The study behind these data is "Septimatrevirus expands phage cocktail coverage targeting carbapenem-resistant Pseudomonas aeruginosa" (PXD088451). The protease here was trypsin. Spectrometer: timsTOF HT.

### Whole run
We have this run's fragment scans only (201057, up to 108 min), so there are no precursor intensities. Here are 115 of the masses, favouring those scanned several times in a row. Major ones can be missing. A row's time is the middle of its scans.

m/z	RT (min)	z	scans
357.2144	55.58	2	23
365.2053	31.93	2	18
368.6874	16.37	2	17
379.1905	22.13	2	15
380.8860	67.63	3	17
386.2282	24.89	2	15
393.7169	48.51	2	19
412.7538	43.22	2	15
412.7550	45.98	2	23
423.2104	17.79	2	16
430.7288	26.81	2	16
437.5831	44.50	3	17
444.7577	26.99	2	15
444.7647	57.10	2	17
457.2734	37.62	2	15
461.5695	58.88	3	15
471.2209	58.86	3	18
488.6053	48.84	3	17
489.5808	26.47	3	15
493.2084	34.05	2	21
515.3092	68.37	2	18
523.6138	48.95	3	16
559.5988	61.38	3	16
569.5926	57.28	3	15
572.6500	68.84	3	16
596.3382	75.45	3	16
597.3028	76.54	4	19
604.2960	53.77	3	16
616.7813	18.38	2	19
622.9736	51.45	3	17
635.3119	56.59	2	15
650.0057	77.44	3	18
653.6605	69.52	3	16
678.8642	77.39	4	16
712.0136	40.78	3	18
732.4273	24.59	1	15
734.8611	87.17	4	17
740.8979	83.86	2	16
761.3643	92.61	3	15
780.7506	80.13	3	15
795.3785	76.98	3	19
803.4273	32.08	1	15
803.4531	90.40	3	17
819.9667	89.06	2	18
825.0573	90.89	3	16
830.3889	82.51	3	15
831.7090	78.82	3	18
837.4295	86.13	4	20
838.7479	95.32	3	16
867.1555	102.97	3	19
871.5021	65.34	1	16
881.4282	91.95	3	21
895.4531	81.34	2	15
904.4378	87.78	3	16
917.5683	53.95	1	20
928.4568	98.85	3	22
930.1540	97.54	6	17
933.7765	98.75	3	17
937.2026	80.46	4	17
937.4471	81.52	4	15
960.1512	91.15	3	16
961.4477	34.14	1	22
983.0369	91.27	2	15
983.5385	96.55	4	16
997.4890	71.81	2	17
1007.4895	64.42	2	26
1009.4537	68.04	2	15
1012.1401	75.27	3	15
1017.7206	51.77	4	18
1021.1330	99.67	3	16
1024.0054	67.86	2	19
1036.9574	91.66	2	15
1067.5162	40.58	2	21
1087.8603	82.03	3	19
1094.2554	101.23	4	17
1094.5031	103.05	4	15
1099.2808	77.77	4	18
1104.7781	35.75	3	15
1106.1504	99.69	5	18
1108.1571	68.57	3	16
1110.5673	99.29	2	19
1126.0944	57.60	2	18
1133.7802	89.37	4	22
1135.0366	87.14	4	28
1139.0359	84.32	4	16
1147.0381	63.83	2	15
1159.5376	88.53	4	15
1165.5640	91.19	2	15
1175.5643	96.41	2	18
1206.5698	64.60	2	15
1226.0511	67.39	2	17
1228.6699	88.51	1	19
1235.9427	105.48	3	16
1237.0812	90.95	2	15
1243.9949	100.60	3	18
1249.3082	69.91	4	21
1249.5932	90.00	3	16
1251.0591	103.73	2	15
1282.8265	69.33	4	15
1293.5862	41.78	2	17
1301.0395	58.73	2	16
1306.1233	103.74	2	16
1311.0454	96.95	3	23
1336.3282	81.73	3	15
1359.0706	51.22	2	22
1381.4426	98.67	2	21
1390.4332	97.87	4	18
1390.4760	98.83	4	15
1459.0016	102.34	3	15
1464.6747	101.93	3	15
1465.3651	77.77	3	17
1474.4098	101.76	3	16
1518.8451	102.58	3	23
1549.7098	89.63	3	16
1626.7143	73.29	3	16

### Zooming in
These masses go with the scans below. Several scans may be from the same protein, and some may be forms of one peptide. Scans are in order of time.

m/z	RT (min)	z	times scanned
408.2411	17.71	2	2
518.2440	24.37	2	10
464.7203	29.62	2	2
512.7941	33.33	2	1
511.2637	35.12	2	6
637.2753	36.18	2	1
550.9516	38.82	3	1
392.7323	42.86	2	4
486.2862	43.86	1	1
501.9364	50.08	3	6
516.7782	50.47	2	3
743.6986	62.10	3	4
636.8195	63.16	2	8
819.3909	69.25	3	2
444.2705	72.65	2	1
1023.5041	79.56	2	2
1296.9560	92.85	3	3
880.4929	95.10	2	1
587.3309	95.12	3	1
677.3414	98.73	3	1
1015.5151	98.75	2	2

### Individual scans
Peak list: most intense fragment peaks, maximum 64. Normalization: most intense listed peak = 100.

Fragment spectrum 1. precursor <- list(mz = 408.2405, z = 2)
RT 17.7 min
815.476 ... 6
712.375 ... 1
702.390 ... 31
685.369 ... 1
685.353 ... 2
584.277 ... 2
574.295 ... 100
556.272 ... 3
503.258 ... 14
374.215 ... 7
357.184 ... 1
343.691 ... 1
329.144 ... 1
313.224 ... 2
Matches: {"LKAEQAR": "strong, 90%"}
Peaks accounted for: 574.295 y5; 702.390 y6; 503.258 y4; 374.215 y3; 815.476 prec; 313.224 b3; 329.144 int. AEQ; 685.369 y6-17

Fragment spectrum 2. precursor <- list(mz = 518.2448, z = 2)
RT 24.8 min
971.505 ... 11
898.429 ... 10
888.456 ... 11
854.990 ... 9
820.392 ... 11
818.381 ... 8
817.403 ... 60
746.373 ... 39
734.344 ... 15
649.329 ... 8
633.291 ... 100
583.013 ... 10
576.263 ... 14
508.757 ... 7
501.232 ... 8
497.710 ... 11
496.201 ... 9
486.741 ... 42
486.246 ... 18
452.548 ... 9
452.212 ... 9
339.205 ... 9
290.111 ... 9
Matches: {"M[Oxidation]AAIGDENAK": "very strong, 99%"}
Peaks accounted for: 633.291 y6; 817.403 y8; 746.373 y7; 486.246 prec-64^2; 576.263 y5; 888.456 y9; 339.205 b4-64; 290.111 b3

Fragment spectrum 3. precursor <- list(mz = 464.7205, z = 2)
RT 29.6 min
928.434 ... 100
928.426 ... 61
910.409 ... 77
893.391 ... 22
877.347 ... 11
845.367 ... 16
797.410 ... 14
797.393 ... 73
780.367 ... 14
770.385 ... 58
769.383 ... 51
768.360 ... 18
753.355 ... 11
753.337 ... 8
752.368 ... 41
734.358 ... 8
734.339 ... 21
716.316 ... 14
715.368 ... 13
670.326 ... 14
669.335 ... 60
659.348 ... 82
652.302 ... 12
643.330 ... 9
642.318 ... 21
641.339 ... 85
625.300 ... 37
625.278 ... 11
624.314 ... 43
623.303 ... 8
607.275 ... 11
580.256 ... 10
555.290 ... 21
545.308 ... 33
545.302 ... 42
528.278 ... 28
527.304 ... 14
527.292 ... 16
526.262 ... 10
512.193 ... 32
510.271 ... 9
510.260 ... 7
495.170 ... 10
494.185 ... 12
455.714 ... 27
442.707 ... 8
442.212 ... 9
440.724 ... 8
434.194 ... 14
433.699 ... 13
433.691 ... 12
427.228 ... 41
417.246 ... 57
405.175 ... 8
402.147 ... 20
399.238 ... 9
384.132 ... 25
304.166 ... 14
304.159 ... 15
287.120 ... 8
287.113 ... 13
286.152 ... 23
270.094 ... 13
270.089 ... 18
Matches: unknown

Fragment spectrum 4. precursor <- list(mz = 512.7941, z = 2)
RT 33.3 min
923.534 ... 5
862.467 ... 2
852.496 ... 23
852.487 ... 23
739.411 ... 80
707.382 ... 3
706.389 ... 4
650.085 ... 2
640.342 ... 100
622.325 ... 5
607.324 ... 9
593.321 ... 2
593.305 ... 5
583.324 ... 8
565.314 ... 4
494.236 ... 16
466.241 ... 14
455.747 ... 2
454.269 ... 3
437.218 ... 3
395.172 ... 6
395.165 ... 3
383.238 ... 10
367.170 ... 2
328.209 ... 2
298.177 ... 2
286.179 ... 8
Matches: {"TALVGEAHVK": "very strong, 99%"}
Peaks accounted for: 640.342 y6; 739.411 y7; 852.496 y8; 383.238 y3; 583.324 y5; 286.179 b3; 622.325 y6-18; 923.534 y9; 565.314 y5-18; 437.218 int. EAHV; 395.165 int. GEAH; 454.269 y4

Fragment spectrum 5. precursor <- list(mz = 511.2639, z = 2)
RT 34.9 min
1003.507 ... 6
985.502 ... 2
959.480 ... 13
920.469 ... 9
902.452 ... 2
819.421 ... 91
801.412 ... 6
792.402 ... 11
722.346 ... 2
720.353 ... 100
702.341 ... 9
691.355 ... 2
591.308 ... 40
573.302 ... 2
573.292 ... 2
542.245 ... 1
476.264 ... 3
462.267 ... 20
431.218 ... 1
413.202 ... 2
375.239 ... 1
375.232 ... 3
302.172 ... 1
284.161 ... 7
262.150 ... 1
Matches: {"TTVEESLSR": "very strong, 99%"}
Peaks accounted for: 720.353 y6; 819.421 y7; 591.308 y5; 462.267 y4; 702.341 y6-18; 920.469 y8; 284.161 b3-18; 801.412 y7-18; 375.232 y3; 902.452 y8-18; 413.202 b4-18; 573.302 y5-18; 431.218 b4; 302.172 b3; 542.245 b5-18; 262.150 y2

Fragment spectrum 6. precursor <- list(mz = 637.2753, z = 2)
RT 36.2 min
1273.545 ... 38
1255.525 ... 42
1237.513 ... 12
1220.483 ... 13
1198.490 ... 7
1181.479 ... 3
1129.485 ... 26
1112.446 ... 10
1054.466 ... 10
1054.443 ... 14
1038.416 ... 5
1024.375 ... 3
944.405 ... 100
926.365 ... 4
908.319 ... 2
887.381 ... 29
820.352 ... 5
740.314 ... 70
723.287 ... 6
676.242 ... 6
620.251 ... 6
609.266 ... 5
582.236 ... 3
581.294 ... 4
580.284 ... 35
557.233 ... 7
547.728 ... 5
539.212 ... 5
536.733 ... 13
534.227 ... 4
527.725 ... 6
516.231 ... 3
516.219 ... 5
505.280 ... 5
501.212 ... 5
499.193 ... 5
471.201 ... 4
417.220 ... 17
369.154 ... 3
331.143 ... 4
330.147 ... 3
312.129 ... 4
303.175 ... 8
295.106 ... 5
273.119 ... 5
Matches: {"GSGQGFC[Carbamidomethyl]YNAGR": "very strong, 99%"}
Peaks accounted for: 944.405 y8; 740.314 y6; 580.284 y5; 887.381 y7; 1129.485 y10; 417.220 y4; 536.733 y9^2; 1112.446 y10-17; 303.175 y3; 1198.490 y11-18; 676.242 b7-18; 723.287 y6-17; 273.119 int. SGQ; 516.219 b6-18; 312.129 b4-18; 534.227 b6; 369.154 b5-18

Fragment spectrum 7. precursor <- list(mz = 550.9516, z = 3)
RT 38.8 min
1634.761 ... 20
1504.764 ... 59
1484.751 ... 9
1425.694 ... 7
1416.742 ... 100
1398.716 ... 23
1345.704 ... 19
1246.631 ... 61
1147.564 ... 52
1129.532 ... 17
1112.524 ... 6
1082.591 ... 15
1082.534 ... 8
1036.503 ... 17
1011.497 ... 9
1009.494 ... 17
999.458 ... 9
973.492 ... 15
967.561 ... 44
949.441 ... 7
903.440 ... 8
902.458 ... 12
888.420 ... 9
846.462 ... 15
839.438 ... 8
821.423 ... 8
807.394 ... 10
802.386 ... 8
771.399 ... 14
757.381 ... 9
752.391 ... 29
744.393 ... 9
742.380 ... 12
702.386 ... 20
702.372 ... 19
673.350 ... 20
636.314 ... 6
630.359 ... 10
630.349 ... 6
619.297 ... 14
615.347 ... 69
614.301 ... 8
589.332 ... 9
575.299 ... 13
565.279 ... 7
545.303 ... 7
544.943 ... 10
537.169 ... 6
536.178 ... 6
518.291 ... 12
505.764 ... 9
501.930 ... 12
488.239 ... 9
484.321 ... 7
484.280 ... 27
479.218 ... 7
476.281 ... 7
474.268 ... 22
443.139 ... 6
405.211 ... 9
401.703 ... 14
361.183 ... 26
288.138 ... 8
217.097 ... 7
Matches: {"FSAVVHGNHSPETLR": "very strong, 99%"}
Peaks accounted for: 1416.742 y13; 615.347 y5; 1246.631 y11; 1147.564 y10; 752.391 y14^2; 1398.716 y13-18; 673.350 y12^2; 1345.704 y12; 702.372 y6; 1129.532 y10-18; 1036.503 b10; 501.930 y14^3; 518.291 y4; 544.943 prec-18^3; 505.764 y9^2; 405.211 b4; 288.138 b3-18; 839.438 y7; 821.423 y7-18; 565.279 y10-18^2; 217.097 b2-18

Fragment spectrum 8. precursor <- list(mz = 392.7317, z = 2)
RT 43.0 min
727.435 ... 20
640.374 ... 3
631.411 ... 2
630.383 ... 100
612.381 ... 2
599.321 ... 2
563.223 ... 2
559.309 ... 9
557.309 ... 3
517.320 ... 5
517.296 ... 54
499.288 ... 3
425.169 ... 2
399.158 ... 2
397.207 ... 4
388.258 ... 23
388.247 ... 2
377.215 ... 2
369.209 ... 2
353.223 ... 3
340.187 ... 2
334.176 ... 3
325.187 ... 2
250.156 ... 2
Matches: {"GPLELGAK": "very strong, 99%"}
Peaks accounted for: 630.383 y6; 517.296 y5; 388.258 y4; 727.435 y7; 397.207 b4; 499.288 y5-18; 612.381 y6-18; 340.187 int. PLE; 250.156 b3-18

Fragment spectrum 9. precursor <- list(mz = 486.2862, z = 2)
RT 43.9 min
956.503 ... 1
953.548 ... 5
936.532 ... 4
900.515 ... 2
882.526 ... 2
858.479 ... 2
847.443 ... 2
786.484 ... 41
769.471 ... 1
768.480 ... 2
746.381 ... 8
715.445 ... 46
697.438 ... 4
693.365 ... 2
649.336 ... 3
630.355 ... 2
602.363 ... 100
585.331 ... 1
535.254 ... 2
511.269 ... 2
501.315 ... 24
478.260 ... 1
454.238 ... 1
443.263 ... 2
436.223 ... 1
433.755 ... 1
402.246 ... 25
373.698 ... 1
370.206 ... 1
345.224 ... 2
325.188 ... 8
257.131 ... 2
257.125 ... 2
Matches: {"ANALTVGVAR": "very strong, 99%"}
Peaks accounted for: 602.363 y6; 715.445 y7; 786.484 y8; 402.246 y4; 501.315 y5; 697.438 y7-18; 257.125 b3; 768.480 y8-18; 882.526 y9-18; 345.224 y3; 900.515 y9; 585.331 y6-17; 370.206 b4

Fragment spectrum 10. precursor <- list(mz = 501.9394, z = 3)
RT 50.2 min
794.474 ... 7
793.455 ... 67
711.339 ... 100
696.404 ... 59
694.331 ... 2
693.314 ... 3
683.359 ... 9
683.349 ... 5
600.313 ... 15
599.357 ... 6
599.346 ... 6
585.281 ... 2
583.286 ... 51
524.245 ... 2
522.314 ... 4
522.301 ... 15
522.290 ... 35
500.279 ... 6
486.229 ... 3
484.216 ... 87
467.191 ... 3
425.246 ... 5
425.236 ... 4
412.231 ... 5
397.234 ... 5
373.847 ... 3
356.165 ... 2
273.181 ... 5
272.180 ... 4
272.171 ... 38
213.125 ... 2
Matches: {"RDPDVQPPVLDPR": "very strong, 99%"}
Peaks accounted for: 711.339 b6; 484.216 b4; 793.455 y7; 696.404 y6; 583.286 b5; 272.171 y2; 522.290 int. PPVLD; 500.279 y4; 599.346 y5; 683.349 a6; 397.234 y7^2; 425.236 int. PVLD; 467.191 b4-17

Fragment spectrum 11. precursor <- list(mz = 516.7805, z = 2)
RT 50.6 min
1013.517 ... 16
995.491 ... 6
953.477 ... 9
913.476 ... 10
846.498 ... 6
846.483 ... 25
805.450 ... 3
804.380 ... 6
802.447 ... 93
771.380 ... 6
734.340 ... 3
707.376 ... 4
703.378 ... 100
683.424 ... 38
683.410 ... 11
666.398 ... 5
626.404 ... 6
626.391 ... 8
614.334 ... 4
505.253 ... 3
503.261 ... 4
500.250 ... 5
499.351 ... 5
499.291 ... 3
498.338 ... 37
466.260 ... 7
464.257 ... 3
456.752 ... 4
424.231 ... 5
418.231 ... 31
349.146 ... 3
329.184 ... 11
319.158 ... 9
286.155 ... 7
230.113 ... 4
Matches: {"DAYGQPLLR": "moderate, 80%"}
Peaks accounted for: 683.424 y6; 498.338 y4; 846.483 y7; 626.404 y5; 666.398 y6-17

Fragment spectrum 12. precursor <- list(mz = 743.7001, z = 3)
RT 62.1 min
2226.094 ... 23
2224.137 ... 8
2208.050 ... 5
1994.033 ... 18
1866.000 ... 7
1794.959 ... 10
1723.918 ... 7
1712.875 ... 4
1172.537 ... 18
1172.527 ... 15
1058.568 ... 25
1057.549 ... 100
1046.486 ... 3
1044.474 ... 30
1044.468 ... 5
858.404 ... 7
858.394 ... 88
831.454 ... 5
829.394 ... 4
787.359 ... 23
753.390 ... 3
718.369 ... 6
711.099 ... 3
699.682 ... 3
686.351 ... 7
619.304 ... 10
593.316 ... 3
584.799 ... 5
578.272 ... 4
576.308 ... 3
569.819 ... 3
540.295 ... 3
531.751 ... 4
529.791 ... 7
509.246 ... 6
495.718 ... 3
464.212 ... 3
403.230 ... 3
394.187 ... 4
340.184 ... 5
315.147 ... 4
Matches: {"REDVDTAAWQPELVTDAQGK": "strong, 90%"}
Peaks accounted for: 1057.549 y10; 858.394 b8; 1044.474 b9; 787.359 b7; 1172.537 b10; 619.304 y6; 686.351 y12^2; 718.369 y7; 831.454 y8; 584.799 y11-17^2; 340.184 int. PEL; 315.147 int. WQ; 394.187 b7^2; 403.230 y4; 593.316 y11^2

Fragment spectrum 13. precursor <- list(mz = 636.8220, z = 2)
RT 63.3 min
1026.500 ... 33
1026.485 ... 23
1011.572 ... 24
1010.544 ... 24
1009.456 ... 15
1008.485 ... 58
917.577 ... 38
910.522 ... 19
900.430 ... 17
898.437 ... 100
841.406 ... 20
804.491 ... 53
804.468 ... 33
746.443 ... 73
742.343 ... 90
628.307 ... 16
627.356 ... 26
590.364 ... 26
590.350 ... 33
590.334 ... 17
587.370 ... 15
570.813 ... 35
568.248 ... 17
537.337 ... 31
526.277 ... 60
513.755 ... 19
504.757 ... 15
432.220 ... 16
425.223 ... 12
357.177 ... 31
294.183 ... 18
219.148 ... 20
Matches: {"VFQGVSETMFK": "very strong, 99%"}
Peaks accounted for: 898.437 y8; 742.343 y6; 526.277 y4; 1008.485 y9-18; 1026.485 y9; 841.406 y7; 219.148 a2; 513.755 y9^2; 294.183 y2; 628.307 prec-17^2; 432.220 b4; 1009.456 y9-17; 425.223 y3

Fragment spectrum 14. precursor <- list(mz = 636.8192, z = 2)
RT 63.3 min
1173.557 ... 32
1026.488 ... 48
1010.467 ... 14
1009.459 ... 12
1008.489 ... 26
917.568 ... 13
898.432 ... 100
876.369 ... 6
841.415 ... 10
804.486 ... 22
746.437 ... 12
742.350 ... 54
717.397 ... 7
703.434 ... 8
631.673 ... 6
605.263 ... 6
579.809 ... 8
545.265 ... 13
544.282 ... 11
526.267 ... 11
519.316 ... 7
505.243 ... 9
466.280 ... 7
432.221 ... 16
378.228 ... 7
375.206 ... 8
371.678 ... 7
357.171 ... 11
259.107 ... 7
Same precursor as scan 13 and at about the same time. Recurring here: scan 13's b4, y4, y6, y7, y8 and y9.
Matches: {"VFQGVSETMFK": "very strong, 99%"}
Peaks accounted for: 898.432 y8; 742.350 y6; 1026.488 y9; 1173.557 y10; 1008.489 y9-18; 432.221 b4; 1010.467 y9-17 13C; 1009.459 y9-17; 526.267 y4; 841.415 y7; 505.243 y9-17^2; 375.206 b3; 371.678 y6^2

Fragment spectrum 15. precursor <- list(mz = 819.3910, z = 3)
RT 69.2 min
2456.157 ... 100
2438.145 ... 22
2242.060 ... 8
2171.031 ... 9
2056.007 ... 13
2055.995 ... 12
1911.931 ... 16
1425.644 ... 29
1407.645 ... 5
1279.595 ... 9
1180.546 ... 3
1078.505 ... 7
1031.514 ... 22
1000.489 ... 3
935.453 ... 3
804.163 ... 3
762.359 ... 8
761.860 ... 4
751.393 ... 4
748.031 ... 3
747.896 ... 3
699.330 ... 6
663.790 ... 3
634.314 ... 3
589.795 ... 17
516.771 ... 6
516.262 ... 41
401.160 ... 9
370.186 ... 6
Matches: {"VDADGSFDRPFAFPSGSNSVEVR": "strong, 90%"}
Peaks accounted for: 2456.157 prec; 516.262 y10^2; 1425.644 b13; 1031.514 y10; 589.795 y11^2; 1911.931 y17; 2055.995 y19; 2171.031 y20; 2242.060 y21; 1407.645 b13-18; 761.860 b14^2

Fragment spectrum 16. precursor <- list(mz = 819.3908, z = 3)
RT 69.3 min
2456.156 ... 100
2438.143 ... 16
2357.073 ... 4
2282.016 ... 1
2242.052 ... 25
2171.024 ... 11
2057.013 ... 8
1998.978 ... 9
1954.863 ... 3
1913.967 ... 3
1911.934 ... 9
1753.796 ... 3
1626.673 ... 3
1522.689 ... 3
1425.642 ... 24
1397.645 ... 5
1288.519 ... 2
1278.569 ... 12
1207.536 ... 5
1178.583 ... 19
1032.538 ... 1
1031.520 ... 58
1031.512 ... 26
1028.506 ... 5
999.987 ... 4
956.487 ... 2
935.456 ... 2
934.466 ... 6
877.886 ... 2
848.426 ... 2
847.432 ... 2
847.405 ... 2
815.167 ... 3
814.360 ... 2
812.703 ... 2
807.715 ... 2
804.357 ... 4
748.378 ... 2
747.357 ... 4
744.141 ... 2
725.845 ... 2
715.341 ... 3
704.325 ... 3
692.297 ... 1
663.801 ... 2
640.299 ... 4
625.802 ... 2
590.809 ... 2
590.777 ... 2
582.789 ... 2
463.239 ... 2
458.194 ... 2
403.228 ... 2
The same precursor as scan 15 and at about the same time. Shared peaks include that scan's b13, y10, y17, y20 and y21.
Matches: {"VDADGSFDRPFAFPSGSNSVEVR": "very strong, 99%"}
Peaks accounted for: 2456.156 prec; 1031.512 y10; 2242.052 y21; 1425.642 b13; 1178.583 y11; 1278.569 b12; 2171.024 y20; 1998.978 y18; 1911.934 y17; 934.466 y9; 1397.645 a13; 1207.536 b11; 1028.506 y19^2; 2357.073 y22; 999.987 y18^2; 704.325 b13-18^2; 1954.863 b19; 1522.689 b14; 1753.796 b17; 458.194 b5; 403.228 y3; 956.487 y17^2; 847.432 y8; 2282.016 b22; 692.297 b7

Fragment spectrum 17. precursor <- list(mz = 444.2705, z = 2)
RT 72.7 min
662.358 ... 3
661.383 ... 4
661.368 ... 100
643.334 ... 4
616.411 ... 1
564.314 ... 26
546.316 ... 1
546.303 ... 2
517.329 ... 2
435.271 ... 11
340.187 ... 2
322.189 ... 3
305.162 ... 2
Matches: {"LLPELFR": "strong, 95%"}
Peaks accounted for: 661.368 y5; 564.314 y4; 435.271 y3; 322.189 y2; 340.187 int. LPE; 305.162 y2-17; 546.303 y4-18

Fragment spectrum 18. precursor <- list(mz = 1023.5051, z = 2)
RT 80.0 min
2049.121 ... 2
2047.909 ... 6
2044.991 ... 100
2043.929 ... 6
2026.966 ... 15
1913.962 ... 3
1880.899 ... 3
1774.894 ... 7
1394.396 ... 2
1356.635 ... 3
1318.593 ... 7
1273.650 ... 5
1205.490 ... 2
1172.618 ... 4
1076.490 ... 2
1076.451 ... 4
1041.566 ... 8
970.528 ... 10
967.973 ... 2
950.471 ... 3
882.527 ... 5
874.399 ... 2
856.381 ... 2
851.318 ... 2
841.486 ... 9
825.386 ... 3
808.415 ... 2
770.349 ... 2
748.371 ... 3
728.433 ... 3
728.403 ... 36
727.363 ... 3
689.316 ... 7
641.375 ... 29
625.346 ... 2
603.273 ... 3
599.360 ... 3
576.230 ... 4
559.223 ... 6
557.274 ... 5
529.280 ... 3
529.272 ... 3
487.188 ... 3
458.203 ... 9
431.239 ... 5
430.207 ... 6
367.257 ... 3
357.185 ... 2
Matches: {"AEAWVSETMAEISPIQQR": "very strong, 99%"}
Peaks accounted for: 728.403 y6; 641.375 y5; 970.528 y8; 841.486 y7; 458.203 b4; 1041.566 y9; 1774.894 y15; 1318.593 b12; 430.207 a4; 1273.650 y11; 557.274 b5; 431.239 y3; 1172.618 y10; 529.280 a5; 856.381 b8-18; 874.399 b8; 1076.490 b10

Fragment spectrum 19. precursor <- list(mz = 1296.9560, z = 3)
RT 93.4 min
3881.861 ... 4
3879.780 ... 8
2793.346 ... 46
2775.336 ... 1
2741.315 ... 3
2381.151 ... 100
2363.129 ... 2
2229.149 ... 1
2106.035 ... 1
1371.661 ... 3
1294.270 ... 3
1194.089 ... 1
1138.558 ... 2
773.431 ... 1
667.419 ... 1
Matches: unidentified

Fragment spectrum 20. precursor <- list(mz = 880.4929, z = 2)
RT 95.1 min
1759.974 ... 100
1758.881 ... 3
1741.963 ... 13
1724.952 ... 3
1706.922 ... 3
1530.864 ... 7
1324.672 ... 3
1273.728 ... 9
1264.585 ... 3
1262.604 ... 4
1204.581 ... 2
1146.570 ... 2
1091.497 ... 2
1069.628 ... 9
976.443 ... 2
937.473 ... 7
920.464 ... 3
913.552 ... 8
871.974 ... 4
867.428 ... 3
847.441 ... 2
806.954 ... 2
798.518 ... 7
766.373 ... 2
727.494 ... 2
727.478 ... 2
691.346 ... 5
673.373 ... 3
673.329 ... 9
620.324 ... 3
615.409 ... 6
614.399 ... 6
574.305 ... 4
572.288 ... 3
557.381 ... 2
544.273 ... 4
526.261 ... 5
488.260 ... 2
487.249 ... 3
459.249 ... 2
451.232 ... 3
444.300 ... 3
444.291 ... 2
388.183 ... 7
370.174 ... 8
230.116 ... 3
Matches: {"TQGTVGFGVDALGLLGVR": "very strong, 99%"}
Peaks accounted for: 1759.974 prec; 1273.728 y13; 1069.628 y11; 673.329 b7-18; 913.552 y9; 370.174 b4-18; 798.518 y8; 1530.864 y16; 388.183 b4; 614.399 y6; 691.346 b7; 526.261 b6-18; 544.273 b6; 871.974 prec-17^2; 487.249 b5; 230.116 b2; 557.381 y5; 847.441 b9; 727.478 y7; 444.291 y4; 1146.570 b12

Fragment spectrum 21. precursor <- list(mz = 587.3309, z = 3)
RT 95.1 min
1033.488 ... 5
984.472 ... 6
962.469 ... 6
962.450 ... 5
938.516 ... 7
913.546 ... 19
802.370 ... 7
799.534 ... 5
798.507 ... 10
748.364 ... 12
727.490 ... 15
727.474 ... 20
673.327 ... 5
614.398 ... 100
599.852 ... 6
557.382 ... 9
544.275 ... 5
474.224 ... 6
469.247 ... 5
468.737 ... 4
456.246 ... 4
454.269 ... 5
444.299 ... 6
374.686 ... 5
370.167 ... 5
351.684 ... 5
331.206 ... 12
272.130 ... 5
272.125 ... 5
The same neutral mass as scan 20, in a different charge state and at about the same time. Recurring here: scan 20's b6, y4, y5, y6, y7, y8 and y9.
Matches: {"TQGTVGFGVDALGLLGVR": "very strong, 99%"}
Peaks accounted for: 614.398 y6; 913.546 y9; 727.490 y7; 748.364 b8; 331.206 y3; 798.507 y8; 557.382 y5; 444.299 y4; 599.852 y12-18^2; 469.247 b5-18; 673.327 b7-18; 962.450 b10; 1033.488 b11; 544.275 b6; 272.125 int. GVD; 370.167 b4-18

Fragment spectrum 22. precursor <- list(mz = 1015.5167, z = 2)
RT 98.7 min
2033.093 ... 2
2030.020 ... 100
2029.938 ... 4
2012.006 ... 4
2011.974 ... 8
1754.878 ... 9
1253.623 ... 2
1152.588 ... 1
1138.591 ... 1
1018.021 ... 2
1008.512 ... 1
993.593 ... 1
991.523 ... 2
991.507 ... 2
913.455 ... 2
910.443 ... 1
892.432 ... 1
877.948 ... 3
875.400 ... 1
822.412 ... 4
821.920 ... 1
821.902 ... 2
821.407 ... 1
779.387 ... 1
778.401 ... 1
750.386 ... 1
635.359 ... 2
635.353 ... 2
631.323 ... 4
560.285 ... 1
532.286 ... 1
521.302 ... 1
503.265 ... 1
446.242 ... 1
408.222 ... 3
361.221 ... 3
Matches: {"FGAIGGGAFNFIDQNIFGGK": "very strong, 99%"}
Peaks accounted for: 2030.020 prec; 1754.878 y17; 631.323 b8; 408.222 y4; 877.948 y17^2; 991.523 y9; 821.902 y16^2 13C; 913.455 y18^2; 635.353 y6; 521.302 y5; 532.286 a7; 875.400 b10-17; 560.285 b7; 446.242 b5; 778.401 b9; 1152.588 b12; 821.407 y16^2; 892.432 b10; 1138.591 y10; 503.265 b6

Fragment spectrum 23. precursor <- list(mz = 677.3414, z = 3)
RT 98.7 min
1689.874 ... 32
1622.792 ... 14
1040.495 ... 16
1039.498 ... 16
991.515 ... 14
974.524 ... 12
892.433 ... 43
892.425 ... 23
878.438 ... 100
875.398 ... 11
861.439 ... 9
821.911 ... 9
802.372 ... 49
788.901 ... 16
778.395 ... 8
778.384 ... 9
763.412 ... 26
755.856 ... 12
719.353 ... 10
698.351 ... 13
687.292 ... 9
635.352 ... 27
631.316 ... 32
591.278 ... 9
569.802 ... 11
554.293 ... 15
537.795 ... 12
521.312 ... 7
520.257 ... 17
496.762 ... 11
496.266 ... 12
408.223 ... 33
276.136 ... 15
The same neutral mass as scan 22, in a different charge state and at about the same time. Shared peaks include scan 22's b8, b9, b10, y4, y5, y6 and y9.
Matches: {"FGAIGGGAFNFIDQNIFGGK": "very strong, 99%"}
Peaks accounted for: 878.438 y8; 892.433 b10; 408.223 y4; 631.316 b8; 635.352 y6; 763.412 y7; 1040.495 b11 13C; 1039.498 b11; 276.136 b3; 991.515 y9; 1622.792 b16; 755.856 y14-17^2; 496.266 y9^2; 569.802 y10^2; 875.398 b10-17; 778.384 b9; 521.312 y5

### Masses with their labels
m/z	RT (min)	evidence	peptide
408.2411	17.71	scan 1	LKAEQAR
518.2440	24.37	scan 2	M[Oxidation]AAIGDENAK
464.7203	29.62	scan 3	unassigned
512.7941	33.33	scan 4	TALVGEAHVK
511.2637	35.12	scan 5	TTVEESLSR
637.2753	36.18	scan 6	GSGQGFC[Carbamidomethyl]YNAGR
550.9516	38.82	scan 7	FSAVVHGNHSPETLR
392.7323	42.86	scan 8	GPLELGAK
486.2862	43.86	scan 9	ANALTVGVAR
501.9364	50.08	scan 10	RDPDVQPPVLDPR
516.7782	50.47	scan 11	DAYGQPLLR (uncertain)
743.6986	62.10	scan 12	REDVDTAAWQPELVTDAQGK
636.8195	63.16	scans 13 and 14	VFQGVSETMFK
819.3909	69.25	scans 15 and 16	VDADGSFDRPFAFPSGSNSVEVR
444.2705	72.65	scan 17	LLPELFR
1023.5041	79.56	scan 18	AEAWVSETMAEISPIQQR
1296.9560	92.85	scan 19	unassigned
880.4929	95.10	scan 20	TQGTVGFGVDALGLLGVR
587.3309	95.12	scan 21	TQGTVGFGVDALGLLGVR
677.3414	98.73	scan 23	FGAIGGGAFNFIDQNIFGGK
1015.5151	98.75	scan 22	FGAIGGGAFNFIDQNIFGGK